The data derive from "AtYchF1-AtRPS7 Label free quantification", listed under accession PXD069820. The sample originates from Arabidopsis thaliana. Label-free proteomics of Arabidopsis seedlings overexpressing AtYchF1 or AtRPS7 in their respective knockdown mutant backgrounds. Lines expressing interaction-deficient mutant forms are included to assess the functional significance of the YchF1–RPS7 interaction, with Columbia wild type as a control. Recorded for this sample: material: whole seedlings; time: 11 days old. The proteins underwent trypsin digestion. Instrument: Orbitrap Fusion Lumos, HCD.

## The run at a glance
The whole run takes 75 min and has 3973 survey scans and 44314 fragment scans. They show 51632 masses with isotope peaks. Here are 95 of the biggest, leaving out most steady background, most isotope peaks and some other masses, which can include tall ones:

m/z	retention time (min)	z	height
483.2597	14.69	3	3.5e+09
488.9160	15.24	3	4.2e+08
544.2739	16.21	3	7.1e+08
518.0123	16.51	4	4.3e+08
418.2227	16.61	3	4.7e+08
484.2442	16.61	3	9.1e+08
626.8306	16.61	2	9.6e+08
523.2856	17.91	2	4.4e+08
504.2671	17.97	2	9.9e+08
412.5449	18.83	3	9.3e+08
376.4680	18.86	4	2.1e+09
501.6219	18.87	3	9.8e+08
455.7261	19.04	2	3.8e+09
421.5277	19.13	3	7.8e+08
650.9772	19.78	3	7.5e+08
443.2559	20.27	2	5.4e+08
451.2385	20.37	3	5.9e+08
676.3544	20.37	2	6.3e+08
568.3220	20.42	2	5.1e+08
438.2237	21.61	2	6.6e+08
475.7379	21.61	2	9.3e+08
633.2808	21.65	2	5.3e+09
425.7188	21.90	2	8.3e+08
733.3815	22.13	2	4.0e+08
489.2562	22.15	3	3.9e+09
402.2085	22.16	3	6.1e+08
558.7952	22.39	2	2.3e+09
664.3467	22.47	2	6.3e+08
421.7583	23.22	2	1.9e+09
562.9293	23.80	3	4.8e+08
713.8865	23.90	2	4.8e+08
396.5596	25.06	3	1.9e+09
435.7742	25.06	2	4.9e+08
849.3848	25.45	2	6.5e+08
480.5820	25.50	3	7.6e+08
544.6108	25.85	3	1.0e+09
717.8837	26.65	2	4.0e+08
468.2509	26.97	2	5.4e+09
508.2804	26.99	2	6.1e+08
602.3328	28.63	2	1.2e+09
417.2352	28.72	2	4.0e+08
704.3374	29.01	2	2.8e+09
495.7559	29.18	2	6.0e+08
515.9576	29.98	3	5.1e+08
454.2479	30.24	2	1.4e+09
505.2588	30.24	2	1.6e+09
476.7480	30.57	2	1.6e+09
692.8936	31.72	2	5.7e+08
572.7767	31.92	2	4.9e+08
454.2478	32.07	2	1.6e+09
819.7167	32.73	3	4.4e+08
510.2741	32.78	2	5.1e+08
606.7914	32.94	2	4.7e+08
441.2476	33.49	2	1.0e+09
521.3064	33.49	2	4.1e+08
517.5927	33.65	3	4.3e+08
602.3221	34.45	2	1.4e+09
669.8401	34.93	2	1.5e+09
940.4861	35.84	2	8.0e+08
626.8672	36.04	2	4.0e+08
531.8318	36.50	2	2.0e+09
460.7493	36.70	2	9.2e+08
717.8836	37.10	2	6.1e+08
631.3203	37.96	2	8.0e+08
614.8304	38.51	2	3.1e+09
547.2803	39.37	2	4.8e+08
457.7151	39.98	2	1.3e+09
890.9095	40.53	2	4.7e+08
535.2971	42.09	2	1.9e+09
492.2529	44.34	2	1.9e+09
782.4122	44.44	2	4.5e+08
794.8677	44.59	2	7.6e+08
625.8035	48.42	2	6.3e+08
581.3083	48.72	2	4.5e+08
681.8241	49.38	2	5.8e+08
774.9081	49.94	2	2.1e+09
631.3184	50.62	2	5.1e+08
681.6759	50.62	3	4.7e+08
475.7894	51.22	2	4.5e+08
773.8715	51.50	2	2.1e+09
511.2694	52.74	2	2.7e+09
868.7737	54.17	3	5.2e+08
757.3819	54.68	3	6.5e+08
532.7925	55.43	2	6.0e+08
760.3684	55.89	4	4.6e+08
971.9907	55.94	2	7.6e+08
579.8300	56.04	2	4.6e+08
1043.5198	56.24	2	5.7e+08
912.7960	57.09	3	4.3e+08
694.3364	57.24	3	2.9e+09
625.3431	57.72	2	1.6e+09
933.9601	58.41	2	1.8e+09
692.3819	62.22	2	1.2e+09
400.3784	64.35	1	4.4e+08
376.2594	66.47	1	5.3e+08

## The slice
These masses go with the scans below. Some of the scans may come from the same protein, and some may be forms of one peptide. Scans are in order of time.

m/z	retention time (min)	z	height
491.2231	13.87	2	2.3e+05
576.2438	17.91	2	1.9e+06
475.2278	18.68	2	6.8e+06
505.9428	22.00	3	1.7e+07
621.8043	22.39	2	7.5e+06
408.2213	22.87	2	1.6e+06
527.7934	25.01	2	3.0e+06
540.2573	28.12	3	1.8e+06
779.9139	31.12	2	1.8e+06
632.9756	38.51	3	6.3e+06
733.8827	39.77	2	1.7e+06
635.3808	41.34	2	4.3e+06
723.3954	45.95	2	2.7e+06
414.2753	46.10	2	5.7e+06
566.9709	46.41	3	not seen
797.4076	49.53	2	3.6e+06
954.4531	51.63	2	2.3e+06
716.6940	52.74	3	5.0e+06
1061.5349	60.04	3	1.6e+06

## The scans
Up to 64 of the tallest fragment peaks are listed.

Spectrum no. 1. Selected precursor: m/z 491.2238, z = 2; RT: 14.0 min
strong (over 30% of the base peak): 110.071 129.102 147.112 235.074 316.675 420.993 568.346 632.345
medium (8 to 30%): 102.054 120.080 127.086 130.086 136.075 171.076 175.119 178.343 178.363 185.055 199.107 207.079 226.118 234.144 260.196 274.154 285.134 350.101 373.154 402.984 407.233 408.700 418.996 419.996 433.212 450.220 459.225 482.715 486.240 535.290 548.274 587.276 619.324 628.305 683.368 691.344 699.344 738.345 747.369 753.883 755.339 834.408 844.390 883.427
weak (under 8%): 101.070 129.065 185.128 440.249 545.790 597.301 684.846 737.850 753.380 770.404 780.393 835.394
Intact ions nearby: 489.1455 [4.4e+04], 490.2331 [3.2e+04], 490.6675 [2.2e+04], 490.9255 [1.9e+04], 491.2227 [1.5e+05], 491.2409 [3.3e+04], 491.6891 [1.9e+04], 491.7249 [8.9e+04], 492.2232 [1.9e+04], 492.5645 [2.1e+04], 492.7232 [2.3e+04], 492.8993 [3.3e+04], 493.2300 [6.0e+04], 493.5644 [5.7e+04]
Assigned peaks: 101.070 [immonium Q], 129.102 [y1-H2O], 130.086 [y1-NH3], 147.112 [y1], 171.076 [b2-CH4SO], 207.079 [a2], 235.074 [b2], 260.196 [y2], 316.675 [y5²⁺], 350.101 [b3], 373.154 [int. PQM(+15.99)], 407.233 [y3], 408.700 [y7-H2O²⁺], 459.225 [parent-CH4SO²⁺], 486.240 [int. PQM(+15.99)I], 535.290 [y4], 568.346 [y5-CH4SO], 632.345 [y5], 683.368 [y6-CH4SO], 747.369 [y6], 770.404 [y7-CH4SO], 834.408 [y7]
Proposed peptide: M(+15.99)SDPQM(+15.99)IK - almost certain
Source protein: Pyridoxal 5'-phosphate synthase subunit PDX1.3 (PDX13, Q8L940)

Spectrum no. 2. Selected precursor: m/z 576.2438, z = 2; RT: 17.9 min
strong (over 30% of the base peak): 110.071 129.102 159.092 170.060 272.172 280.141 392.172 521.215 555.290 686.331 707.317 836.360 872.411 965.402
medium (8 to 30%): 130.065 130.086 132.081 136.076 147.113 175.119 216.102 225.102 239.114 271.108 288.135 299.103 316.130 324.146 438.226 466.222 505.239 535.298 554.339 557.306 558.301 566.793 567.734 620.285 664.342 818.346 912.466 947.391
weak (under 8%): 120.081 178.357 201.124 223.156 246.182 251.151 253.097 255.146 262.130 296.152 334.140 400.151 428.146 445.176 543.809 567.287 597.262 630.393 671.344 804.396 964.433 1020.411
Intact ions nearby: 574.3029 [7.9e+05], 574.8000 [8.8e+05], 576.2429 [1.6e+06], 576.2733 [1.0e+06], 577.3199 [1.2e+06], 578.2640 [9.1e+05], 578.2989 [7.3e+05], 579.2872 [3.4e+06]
Assigned peaks: 159.092 [immonium W], 175.119 [y1], 288.135 [a2], 316.130 [b2], 392.172 [y3], 445.176 [b3], 521.215 [y4], 567.734 [parent-NH3²⁺], 620.285 [y5], 707.317 [y6], 818.346 [y7-H2O], 836.360 [y7], 947.391 [y8-H2O], 965.402 [y8]
Proposed peptide: WEESVEGC(+57.02)R - almost certain
Source protein: Phosphoglycerate mutase family protein (At3g60450, A0A1I9LN21)

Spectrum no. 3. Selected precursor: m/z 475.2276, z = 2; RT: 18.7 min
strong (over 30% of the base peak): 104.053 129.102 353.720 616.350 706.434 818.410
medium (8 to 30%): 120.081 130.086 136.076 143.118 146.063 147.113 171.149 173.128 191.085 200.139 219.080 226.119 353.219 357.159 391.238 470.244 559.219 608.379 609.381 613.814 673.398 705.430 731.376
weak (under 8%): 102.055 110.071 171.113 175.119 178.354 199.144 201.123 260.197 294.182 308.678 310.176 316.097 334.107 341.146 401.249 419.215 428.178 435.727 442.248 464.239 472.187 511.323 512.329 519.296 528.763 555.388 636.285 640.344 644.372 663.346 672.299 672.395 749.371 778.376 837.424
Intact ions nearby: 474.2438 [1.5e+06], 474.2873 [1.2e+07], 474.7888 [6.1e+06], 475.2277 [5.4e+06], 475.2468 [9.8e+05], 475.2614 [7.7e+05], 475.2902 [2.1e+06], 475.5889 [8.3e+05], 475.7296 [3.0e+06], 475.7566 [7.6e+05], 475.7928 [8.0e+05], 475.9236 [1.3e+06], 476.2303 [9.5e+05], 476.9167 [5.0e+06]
Assigned peaks: 104.053 [immonium M], 129.102 [y1-H2O], 130.086 [y1-NH3], 147.113 [y1], 191.085 [a2], 219.080 [b2], 260.197 [y2], 308.678 [y5²⁺], 316.097 [b3-H2O], 334.107 [b3], 341.146 [int. DPQ], 357.159 [int. PQM], 391.238 [y3], 428.178 [int. SDPQ], 470.244 [int. PQMI], 472.187 [int. DPQM], 519.296 [y4], 559.219 [b5], 616.350 [y5], 731.376 [y6], 818.410 [y7]
Proposed peptide: MSDPQMIK - almost certain
Source protein: Pyridoxal 5'-phosphate synthase subunit PDX1.3 (PDX13, Q8L940)

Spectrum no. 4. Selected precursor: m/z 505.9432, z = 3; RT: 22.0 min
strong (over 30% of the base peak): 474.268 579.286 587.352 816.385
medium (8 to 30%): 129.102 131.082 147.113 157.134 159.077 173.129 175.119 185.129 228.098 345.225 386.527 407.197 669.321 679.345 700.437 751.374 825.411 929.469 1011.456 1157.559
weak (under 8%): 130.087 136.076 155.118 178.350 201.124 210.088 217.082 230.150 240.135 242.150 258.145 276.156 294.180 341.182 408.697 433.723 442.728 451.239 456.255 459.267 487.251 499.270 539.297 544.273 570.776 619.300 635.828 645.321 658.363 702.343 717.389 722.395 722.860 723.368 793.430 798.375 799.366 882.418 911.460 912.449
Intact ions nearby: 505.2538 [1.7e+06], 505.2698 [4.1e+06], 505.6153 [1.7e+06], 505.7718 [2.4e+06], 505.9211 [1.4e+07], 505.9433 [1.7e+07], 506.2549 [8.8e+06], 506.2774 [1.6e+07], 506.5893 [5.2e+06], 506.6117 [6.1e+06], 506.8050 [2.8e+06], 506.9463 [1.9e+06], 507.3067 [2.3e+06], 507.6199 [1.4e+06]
Assigned peaks: 131.082 [int. GT-CO], 159.077 [int. GT], 175.119 [y1], 230.150 [b2], 294.180 [y5²⁺], 345.225 [y3], 408.697 [b9²⁺], 456.255 [y4-H2O], 474.268 [y4], 487.251 [b5], 544.273 [b6], 587.352 [y5], 645.321 [b7], 700.437 [y6], 702.343 [b8], 798.375 [b9-H2O], 799.366 [b9-NH3], 816.385 [b9], 911.460 [b10-H2O], 912.449 [b10-NH3], 929.469 [b10]
Proposed peptide: TKGEAGTGNIIEAVR - almost certain
Source protein: Pyridoxal 5'-phosphate synthase subunit PDX1.3 (PDX13, Q8L940)

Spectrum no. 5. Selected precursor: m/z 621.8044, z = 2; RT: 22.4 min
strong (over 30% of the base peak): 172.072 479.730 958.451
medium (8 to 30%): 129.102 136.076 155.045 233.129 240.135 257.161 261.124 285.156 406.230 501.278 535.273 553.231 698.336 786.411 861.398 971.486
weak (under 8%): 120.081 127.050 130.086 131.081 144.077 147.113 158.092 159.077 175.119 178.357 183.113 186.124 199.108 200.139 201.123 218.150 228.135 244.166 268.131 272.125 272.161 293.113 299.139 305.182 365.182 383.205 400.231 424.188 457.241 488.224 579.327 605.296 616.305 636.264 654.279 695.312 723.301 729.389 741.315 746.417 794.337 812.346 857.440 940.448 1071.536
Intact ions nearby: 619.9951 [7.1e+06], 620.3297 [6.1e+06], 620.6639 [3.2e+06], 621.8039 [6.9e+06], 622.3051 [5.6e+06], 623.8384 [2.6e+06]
Assigned peaks: 129.102 [y1-H2O], 130.086 [y1-NH3], 136.076 [immonium Y], 144.077 [a2], 147.113 [y1], 155.045 [b2-NH3], 172.072 [b2], 200.139 [y2-H2O], 201.123 [y2-NH3], 218.150 [y2], 228.135 [int. NI], 233.129 [int. PY-CO], 257.161 [a3], 261.124 [int. PY], 268.131 [b3-NH3], 285.156 [b3], 293.113 [int. YE], 305.182 [y3], 365.182 [b4-NH3], 406.230 [y4], 424.188 [int. PYY], 479.730 [y8²⁺], 535.273 [y5], 553.231 [int. PYYE], 654.279 [int. PYYET], 698.336 [y6], 741.315 [int. PYYETS], 861.398 [y7], 940.448 [y8-H2O], 958.451 [y8], 1071.536 [y9]
Proposed peptide: GNIPYYETSAK - almost certain
Source protein: Ras-related protein RABG3e (RABG3E, Q9XI98)
Another precursor seems to contribute: SALNAGLDTPQR [z=2] - 159.077 [b2], 175.119 [y1], 272.161 [b3], 400.231 [y3], 457.241 [b5], 501.278 [y4], 616.305 [y5], 729.389 [y6], 786.411 [y7], 971.486 [y9]

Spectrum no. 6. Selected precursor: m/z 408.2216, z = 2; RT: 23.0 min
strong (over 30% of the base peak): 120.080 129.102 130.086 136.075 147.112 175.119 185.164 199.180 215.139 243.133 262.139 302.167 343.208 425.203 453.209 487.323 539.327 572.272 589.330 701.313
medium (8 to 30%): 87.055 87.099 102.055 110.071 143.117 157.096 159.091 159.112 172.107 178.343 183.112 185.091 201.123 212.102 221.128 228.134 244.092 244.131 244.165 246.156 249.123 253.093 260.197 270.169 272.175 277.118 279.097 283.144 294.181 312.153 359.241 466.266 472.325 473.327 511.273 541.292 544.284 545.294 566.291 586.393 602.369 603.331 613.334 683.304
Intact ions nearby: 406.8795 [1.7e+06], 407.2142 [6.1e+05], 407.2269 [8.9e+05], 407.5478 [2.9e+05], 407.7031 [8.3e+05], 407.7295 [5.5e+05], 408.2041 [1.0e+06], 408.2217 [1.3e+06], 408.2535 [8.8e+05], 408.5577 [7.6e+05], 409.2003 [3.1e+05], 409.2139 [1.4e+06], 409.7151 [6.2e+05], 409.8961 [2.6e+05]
Assigned peaks: 120.080 [immonium F], 129.102 [y1-H2O], 130.086 [y1-NH3], 147.112 [y1], 185.091 [b2-H2O], 294.181 [y2], 466.266 [y4], 613.334 [y5]
Proposed peptide: TTFATFK - highly likely
Source protein: a variant or close relative of Phosphoglycerate mutase family protein (At3g60450, A0A1I9LN21)

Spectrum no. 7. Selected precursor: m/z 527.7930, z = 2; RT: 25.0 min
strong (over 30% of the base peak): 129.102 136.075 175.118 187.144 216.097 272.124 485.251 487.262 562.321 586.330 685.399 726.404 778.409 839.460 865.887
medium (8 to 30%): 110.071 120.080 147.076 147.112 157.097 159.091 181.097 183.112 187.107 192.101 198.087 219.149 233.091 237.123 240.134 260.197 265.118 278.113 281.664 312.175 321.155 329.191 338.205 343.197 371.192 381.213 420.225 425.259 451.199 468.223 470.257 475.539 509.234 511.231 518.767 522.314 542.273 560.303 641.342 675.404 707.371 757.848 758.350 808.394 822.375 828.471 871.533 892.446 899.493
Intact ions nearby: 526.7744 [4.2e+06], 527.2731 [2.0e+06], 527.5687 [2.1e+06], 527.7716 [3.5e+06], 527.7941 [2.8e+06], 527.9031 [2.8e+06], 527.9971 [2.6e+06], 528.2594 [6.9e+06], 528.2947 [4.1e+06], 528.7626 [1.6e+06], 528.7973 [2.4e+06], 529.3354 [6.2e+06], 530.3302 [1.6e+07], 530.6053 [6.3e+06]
Assigned peaks: 110.071 [immonium H], 120.080 [immonium F], 175.118 [y1], 198.087 [b2-H2O], 216.097 [b2], 312.175 [y2], 425.259 [y3], 522.314 [y4], 726.404 [y6]
Proposed peptide: SQIGFPIHR - almost certain
Source protein: Phosphoglycerate mutase family protein (At3g60450, A0A1I9LN21)

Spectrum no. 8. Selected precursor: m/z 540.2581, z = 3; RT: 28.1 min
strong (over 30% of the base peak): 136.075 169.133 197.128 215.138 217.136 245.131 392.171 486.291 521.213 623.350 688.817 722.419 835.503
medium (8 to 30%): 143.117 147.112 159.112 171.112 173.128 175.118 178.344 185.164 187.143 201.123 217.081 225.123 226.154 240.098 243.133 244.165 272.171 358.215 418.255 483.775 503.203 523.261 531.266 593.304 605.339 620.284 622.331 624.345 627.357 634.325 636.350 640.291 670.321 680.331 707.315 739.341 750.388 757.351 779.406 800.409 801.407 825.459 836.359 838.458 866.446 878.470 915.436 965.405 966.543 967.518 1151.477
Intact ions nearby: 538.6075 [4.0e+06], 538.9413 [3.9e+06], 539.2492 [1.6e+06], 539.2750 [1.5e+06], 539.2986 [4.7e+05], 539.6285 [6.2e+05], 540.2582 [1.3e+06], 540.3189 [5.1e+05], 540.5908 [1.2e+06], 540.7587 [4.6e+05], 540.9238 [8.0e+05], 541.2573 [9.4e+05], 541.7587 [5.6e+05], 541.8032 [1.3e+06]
Compared with scan 2, this peptide measures about 467.28 Da heavier. Recurring here: that scan's y1, y3, y4, y5, y6, y7 and y8.
Assigned peaks: 175.118 [y1], 215.138 [a2], 225.123 [b2-H2O], 243.133 [b2], 392.171 [y3], 503.203 [y4-H2O], 521.213 [y4], 620.284 [y5], 636.350 [b5-H2O], 640.291 [y10²⁺], 670.321 [int. PKWEE], 688.817 [y11²⁺], 707.315 [y6], 757.351 [int. PKWEES], 836.359 [y7], 965.405 [y8], 1151.477 [y9]
Proposed peptide: ELPKWEESVEGC(+57.02)R - almost certain
Source protein: Phosphoglycerate mutase family protein (At3g60450, A0A1I9LN21)

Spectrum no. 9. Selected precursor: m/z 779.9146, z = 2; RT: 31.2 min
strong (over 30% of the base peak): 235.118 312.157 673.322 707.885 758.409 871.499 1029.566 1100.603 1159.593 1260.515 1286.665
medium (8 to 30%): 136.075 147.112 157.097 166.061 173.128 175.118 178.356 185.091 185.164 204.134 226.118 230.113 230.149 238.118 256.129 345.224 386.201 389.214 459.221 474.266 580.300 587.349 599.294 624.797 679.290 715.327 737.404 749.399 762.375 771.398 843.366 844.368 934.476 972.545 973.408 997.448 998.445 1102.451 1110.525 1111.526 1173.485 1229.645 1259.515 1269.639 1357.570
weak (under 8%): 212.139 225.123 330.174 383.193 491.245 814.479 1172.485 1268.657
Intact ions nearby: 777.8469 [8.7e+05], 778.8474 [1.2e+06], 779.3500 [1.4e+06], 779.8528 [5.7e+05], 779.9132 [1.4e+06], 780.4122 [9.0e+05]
Compared with scan 4, the neutral mass is about 43.01 Da heavier. Shared peaks include that scan's y1, y3, y4 and y5.
Assigned peaks: 175.118 [y1], 230.113 [int. AGT], 256.129 [b2-NH3], 330.174 [b3], 345.224 [y3], 386.201 [int. KGEA], 459.221 [b4], 474.266 [y4], 587.349 [y5], 599.294 [b12-NH3²⁺], 707.885 [y14²⁺], 771.398 [parent-NH3²⁺], 814.479 [y7], 871.499 [y8], 972.545 [y9], 1029.566 [y10], 1100.603 [y11], 1229.645 [y12], 1268.657 [y13-H2O], 1269.639 [y13-NH3], 1286.665 [y13]
Proposed peptide: (+43.01)-TKGEAGTGNIIEAVR - more likely than not; or TK(+43.01)GEAGTGNIIEAVR - less likely
Source protein: Pyridoxal 5'-phosphate synthase subunit PDX1.3 (PDX13, Q8L940)

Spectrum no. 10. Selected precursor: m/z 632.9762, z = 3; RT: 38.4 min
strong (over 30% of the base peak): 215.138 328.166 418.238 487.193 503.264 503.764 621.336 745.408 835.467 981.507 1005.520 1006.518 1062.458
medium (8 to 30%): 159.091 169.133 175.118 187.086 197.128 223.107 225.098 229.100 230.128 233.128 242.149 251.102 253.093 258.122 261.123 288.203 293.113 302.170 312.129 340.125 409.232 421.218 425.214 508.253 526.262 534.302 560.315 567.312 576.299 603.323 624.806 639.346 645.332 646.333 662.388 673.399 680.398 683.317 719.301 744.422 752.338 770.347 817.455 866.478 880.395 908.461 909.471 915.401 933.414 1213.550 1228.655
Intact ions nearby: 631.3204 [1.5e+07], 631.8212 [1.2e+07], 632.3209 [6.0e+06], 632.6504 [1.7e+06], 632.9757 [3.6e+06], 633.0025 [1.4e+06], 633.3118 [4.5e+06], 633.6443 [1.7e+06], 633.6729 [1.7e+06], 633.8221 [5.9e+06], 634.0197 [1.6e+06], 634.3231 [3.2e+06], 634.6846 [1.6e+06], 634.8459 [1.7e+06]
Assigned peaks: 197.128 [y2-H2O], 215.138 [y2], 302.170 [y3], 312.129 [int. SHS], 340.125 [int. SHD], 409.232 [y8-H2O²⁺], 418.238 [y8²⁺], 421.218 [y4-H2O], 425.214 [int. ISHS], 487.193 [b4], 508.253 [y5-H2O], 526.262 [y5], 534.302 [int. PVISH], 621.336 [y6-H2O], 639.346 [y6], 683.317 [b6], 752.338 [b7-H2O], 770.347 [b7], 817.455 [y8-H2O], 835.467 [y8], 915.401 [b8-H2O], 933.414 [b8], 1062.458 [b9]
Proposed peptide: FSHDPVSYEPVISHSPV - almost certain
Source protein: Phosphoglycerate mutase family protein (At3g60450, A0A1I9LN21)
Another precursor seems to contribute: DGIDWLEYKK [z=2] - 567.312 [y4], 680.398 [y5], 866.478 [y6], 981.507 [y7]

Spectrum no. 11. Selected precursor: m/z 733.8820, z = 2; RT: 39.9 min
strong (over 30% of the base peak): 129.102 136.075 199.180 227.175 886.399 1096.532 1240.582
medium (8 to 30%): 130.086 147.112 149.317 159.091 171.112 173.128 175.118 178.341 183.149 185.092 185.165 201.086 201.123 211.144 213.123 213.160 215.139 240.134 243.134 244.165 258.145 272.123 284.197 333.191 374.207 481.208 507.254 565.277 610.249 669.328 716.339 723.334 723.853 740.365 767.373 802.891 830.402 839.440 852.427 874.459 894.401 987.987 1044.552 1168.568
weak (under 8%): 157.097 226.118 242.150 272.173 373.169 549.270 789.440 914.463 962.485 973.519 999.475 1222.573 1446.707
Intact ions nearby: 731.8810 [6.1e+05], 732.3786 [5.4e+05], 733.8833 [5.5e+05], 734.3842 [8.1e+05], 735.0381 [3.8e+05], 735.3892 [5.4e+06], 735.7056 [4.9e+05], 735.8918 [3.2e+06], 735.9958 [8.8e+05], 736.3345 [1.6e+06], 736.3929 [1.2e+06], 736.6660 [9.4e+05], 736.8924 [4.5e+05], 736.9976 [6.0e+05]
Assigned peaks: 129.102 [y1-H2O], 130.086 [y1-NH3], 136.075 [immonium Y], 147.112 [y1], 157.097 [int. SP-CO], 171.112 [int. IG], 183.149 [int. PI-CO], 185.092 [int. SP], 199.180 [a2], 211.144 [int. PI], 215.139 [int. IE-CO], 227.175 [b2], 240.134 [int. IGS-H2O], 243.134 [int. IE], 258.145 [int. IGS], 284.197 [b3], 374.207 [int. PIY], 481.208 [y4], 610.249 [y5], 723.334 [y6], 886.399 [y7], 999.475 [y8], 1096.532 [y9], 1222.573 [y11-H2O], 1240.582 [y11]
Proposed peptide: LIGSPIYIEC(+57.02)SSK - almost certain
Source protein: Rac-like GTP-binding protein ARAC5 (ARAC5, Q38937)

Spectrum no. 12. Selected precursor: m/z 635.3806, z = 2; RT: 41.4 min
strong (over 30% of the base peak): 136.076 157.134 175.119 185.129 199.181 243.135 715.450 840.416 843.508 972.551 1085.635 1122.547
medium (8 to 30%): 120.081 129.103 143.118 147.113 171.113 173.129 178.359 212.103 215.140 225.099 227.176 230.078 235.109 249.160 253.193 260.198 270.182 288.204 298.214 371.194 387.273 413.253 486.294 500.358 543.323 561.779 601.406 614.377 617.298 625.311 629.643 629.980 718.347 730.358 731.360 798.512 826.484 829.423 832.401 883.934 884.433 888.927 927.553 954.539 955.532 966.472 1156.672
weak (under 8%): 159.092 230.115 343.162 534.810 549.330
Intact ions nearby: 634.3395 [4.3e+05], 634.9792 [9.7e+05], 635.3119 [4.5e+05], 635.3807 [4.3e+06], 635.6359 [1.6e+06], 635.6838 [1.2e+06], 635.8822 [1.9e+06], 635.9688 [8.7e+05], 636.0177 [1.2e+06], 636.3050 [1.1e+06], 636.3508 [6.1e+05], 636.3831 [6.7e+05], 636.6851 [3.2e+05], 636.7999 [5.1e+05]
Assigned peaks: 157.134 [a2], 175.119 [y1], 185.129 [b2], 215.140 [int. TL], 243.135 [int. LE], 288.204 [y2], 298.214 [b3], 371.194 [int. LEQ], 387.273 [y3], 413.253 [y7-H2O²⁺], 500.358 [y4], 534.810 [y9-NH3²⁺], 543.323 [y9²⁺], 601.406 [y5], 715.450 [y6], 826.484 [y7-NH3], 843.508 [y7], 954.539 [y8-H2O], 955.532 [y8-NH3], 972.551 [y8], 1085.635 [y9], 1156.672 [y10]
Proposed peptide: LALEQNTLVIR - almost certain
Source protein: 23.5 kDa heat shock protein, mitochondrial (HSP23.5, Q9FGM9)

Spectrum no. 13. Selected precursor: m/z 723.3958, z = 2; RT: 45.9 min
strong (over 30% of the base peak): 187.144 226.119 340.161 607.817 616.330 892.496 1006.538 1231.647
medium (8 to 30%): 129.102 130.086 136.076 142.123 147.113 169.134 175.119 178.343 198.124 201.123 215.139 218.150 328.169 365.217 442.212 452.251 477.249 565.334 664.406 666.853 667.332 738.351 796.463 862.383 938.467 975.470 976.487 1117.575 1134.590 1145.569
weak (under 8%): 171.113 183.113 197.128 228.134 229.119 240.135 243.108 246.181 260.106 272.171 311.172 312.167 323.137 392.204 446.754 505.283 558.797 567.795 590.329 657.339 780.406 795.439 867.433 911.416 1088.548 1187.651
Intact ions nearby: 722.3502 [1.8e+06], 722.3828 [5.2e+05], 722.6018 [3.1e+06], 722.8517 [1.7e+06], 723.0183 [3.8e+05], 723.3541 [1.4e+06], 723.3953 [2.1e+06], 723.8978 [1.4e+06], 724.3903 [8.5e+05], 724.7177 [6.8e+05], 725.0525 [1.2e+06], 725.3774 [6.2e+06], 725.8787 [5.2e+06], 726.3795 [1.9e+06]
Assigned peaks: 129.102 [y1-H2O], 130.086 [y1-NH3], 147.113 [y1], 187.144 [a2], 197.128 [b2-H2O], 198.124 [int. PQ-CO], 201.123 [y2-NH3], 215.139 [b2], 218.150 [y2], 226.119 [int. PQ], 243.108 [int. QN], 328.169 [int. PMV], 340.161 [int. PQN], 365.217 [y3], 442.212 [int. NPMV], 446.754 [y8²⁺], 452.251 [y4], 558.797 [y10-H2O²⁺], 565.334 [y5], 567.795 [y10²⁺], 607.817 [y11-NH3²⁺], 616.330 [y11²⁺], 664.406 [y6], 666.853 [y12²⁺], 795.439 [y7], 892.496 [y8], 1006.538 [y9], 1117.575 [y10-NH3], 1134.590 [y10], 1231.647 [y11]
Proposed peptide: ITPQNPMVISFAK - almost certain
Source protein: U2 small nuclear ribonucleoprotein B'' (U2B'', O22922)

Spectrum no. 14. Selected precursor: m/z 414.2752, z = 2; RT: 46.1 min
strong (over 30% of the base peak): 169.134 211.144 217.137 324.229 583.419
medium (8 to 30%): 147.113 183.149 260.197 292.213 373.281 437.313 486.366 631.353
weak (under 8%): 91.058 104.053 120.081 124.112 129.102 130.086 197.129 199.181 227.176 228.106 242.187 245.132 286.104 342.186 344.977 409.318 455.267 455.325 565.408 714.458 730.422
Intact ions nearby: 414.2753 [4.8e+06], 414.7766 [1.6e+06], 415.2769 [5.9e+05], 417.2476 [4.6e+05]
Assigned peaks: 104.053 [immonium M], 129.102 [y1-H2O], 130.086 [y1-NH3], 147.113 [y1], 183.149 [int. PL-CO], 199.181 [int. LL-CO], 211.144 [int. PL], 217.137 [a2], 227.176 [int. LL], 242.187 [y2-H2O], 245.132 [b2], 260.197 [y2], 292.213 [y5²⁺], 324.229 [int. PLL], 342.186 [b3], 373.281 [y3], 437.313 [int. PLLL], 455.267 [b4], 486.366 [y4], 583.419 [y5], 714.458 [y6]
Proposed peptide: LMPLLLK - almost certain
Source protein: 3'(2'),5'-bisphosphate nucleotidase 1 (SAL1, Q42546)

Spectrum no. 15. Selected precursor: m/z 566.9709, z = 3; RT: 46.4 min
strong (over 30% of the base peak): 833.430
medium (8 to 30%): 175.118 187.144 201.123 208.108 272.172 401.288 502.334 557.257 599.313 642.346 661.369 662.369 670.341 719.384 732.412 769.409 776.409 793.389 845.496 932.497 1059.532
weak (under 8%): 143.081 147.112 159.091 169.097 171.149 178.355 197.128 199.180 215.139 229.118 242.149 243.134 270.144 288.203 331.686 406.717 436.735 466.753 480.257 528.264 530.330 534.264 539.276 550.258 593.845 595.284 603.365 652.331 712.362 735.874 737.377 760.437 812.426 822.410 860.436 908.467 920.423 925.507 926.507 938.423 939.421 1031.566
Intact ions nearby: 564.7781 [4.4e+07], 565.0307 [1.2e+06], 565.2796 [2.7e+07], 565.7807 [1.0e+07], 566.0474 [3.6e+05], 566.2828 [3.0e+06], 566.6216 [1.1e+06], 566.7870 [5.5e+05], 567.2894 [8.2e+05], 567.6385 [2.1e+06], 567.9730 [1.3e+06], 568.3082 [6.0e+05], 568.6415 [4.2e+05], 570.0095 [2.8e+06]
Assigned peaks: nothing assigned
Proposed peptide: unidentified

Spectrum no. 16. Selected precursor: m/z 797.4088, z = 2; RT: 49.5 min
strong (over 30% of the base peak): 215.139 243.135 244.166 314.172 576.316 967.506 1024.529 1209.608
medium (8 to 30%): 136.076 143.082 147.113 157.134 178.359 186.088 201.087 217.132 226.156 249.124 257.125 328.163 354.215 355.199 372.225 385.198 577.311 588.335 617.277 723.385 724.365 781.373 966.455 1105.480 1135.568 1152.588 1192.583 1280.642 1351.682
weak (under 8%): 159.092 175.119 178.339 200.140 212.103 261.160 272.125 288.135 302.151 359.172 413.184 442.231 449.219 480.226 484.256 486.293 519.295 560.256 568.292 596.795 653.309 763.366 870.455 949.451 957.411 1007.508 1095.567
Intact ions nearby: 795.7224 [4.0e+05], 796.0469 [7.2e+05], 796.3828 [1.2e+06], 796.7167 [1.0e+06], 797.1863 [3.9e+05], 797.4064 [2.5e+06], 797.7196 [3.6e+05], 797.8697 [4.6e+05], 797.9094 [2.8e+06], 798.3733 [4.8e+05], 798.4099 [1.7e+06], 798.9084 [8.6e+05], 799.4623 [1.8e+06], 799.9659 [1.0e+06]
Assigned peaks: 143.082 [int. AA], 147.113 [y1], 186.088 [int. GQ], 201.087 [int. EA], 215.139 [a2], 226.156 [y2-H2O], 243.135 [b2], 244.166 [y2], 257.125 [int. AGQ], 272.125 [int. EAA], 302.151 [int. GPF], 314.172 [b3], 328.163 [int. AAGQ], 354.215 [y3-H2O], 355.199 [y3-NH3], 372.225 [y3], 442.231 [b5], 449.219 [int. GPFF], 480.226 [int. FGFQ], 484.256 [y8²⁺], 519.295 [y4], 576.316 [y5], 596.795 [y11-NH3²⁺], 723.385 [y6], 724.365 [b8], 870.455 [y7], 967.506 [y8], 1007.508 [y9-NH3], 1024.529 [y9], 1135.568 [y10-NH3], 1152.588 [y10], 1192.583 [y11-NH3], 1209.608 [y11], 1280.642 [y12], 1351.682 [y13]
Proposed peptide: LEAAGQGPFFGFQPK - almost certain
Source protein: Light-harvesting complex-like protein OHP2, chloroplastic (OHP2, Q9FEC1)

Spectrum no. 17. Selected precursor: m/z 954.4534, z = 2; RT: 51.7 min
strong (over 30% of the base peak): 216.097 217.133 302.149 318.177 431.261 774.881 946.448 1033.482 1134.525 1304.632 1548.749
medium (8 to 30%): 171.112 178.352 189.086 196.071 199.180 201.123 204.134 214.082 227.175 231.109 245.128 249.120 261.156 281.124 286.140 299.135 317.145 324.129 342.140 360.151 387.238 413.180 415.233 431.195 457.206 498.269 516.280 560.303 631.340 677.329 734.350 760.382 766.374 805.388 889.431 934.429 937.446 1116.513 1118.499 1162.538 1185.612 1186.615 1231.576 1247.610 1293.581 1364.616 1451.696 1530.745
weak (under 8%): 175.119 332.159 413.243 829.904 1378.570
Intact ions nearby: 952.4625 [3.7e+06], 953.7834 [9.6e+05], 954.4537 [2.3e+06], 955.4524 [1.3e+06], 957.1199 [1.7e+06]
Assigned peaks: 199.180 [a2], 227.175 [b2], 413.243 [b4], 677.329 [y7], 734.350 [y8], 805.388 [y9], 934.429 [y10], 1162.538 [y12], 1231.576 [b12], 1293.581 [y13], 1364.616 [y14]
Proposed peptide: ILADMAMEVEAGGGGVEMK - almost certain
Source protein: Probable sarcosine oxidase (At2g24580, Q9SJA7)

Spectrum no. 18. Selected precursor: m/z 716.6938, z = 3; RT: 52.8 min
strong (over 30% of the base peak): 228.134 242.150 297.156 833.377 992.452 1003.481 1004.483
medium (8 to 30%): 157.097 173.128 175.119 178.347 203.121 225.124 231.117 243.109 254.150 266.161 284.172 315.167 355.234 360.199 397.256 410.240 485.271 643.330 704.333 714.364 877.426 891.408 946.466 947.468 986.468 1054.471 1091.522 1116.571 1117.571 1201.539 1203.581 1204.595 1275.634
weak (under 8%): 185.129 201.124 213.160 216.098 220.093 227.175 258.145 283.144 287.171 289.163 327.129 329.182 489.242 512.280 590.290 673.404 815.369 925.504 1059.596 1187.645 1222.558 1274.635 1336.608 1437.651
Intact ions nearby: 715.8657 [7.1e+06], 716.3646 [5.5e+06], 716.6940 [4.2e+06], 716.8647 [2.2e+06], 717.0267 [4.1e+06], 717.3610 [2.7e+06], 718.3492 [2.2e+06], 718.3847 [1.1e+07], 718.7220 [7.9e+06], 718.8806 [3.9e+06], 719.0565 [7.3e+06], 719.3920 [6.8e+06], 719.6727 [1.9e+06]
Assigned peaks: nothing assigned
Proposed peptide: unknown
Part of the spectrum fits: IQLLNQTNMVDYAMDIHK [z=3] - 242.150 [b2], 284.172 [y2], 355.234 [b3], 397.256 [y3], 512.280 [y4], 714.364 [y6], 877.426 [y7], 925.504 [b8], 992.452 [y8], 1091.522 [y9], 1222.558 [y10], 1336.608 [y11], 1437.651 [y12]

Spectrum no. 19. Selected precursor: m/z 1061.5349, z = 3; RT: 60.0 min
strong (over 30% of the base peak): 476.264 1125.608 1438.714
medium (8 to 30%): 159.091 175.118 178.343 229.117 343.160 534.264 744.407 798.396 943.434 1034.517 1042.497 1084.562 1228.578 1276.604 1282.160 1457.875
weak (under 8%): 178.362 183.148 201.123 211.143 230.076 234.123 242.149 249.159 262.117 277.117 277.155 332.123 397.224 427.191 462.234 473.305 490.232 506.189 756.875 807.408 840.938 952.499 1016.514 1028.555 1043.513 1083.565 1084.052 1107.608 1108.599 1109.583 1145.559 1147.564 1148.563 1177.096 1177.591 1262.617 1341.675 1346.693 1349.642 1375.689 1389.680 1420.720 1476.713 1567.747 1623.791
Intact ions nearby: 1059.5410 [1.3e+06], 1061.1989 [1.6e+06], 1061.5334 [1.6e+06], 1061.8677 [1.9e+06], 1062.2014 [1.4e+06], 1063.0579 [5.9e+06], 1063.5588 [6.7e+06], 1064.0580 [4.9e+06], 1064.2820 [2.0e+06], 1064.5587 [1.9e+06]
Assigned peaks: 159.091 [immonium W], 175.118 [y1], 183.148 [int. PL-CO], 201.123 [a2], 211.143 [int. PL], 229.117 [b2], 230.076 [int. DN], 234.123 [int. NF-CO], 262.117 [int. NF], 277.117 [int. FE], 343.160 [b3], 397.224 [int. PLW], 462.234 [a4], 476.264 [y4], 490.232 [b4], 506.189 [int. DNFE], 1028.555 [y9], 1034.517 [y18²⁺], 1084.052 [y19²⁺], 1084.562 [y19²⁺ 13C], 1125.608 [y10], 1177.096 [y20²⁺], 1177.591 [y20²⁺ 13C], 1282.160 [y22²⁺]
Proposed peptide: IDNFEPLWVSTAERPWDPPLVQDGMIR picked at isotope +1 - highly likely
Source protein: Phosphoglycerate mutase family protein (At3g60450, A0A1I9LN21)

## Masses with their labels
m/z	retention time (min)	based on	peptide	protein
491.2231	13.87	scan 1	M(+15.99)SDPQM(+15.99)IK	PDX13
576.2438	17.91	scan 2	WEESVEGC(+57.02)R	Phosphoglycerate mutase family protein (A0A1I9LN21)
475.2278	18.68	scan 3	MSDPQMIK	PDX13
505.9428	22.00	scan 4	TKGEAGTGNIIEAVR	PDX13
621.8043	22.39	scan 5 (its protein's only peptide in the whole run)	GNIPYYETSAK	RABG3E (rests on one peptide)
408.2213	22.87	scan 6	TTFATFK	a variant or close relative of Phosphoglycerate mutase family protein (A0A1I9LN21)
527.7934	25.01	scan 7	SQIGFPIHR	Phosphoglycerate mutase family protein (A0A1I9LN21)
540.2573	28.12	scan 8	ELPKWEESVEGC(+57.02)R	Phosphoglycerate mutase family protein (A0A1I9LN21)
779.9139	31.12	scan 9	(+43.01)-TKGEAGTGNIIEAVR (site uncertain)	PDX13
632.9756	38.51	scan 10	FSHDPVSYEPVISHSPV	Phosphoglycerate mutase family protein (A0A1I9LN21)
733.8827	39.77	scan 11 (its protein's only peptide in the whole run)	LIGSPIYIEC(+57.02)SSK	ARAC5 (rests on one peptide)
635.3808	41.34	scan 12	LALEQNTLVIR	HSP23.5
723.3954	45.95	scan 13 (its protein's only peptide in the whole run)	ITPQNPMVISFAK	U2B'' (rests on one peptide)
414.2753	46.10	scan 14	LMPLLLK	SAL1
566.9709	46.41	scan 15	unlabelled	-
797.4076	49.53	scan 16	LEAAGQGPFFGFQPK	OHP2
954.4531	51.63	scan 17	ILADMAMEVEAGGGGVEMK	At2g24580
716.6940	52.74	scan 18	unlabelled	-
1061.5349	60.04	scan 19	IDNFEPLWVSTAERPWDPPLVQDGMIR picked at isotope +1	Phosphoglycerate mutase family protein (A0A1I9LN21)

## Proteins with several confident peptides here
- Scans 1, 3, 4 and 9: 2 peptides of Pyridoxal 5'-phosphate synthase subunit PDX1.3 (PDX13, Q8L940). These scans cover residues 77-84 and 164-178 of its 309 residues.
- Scans 2, 6, 7, 8, 10 and 19: 6 peptides of Phosphoglycerate mutase family protein (At3g60450, A0A1I9LN21) or of its close relatives.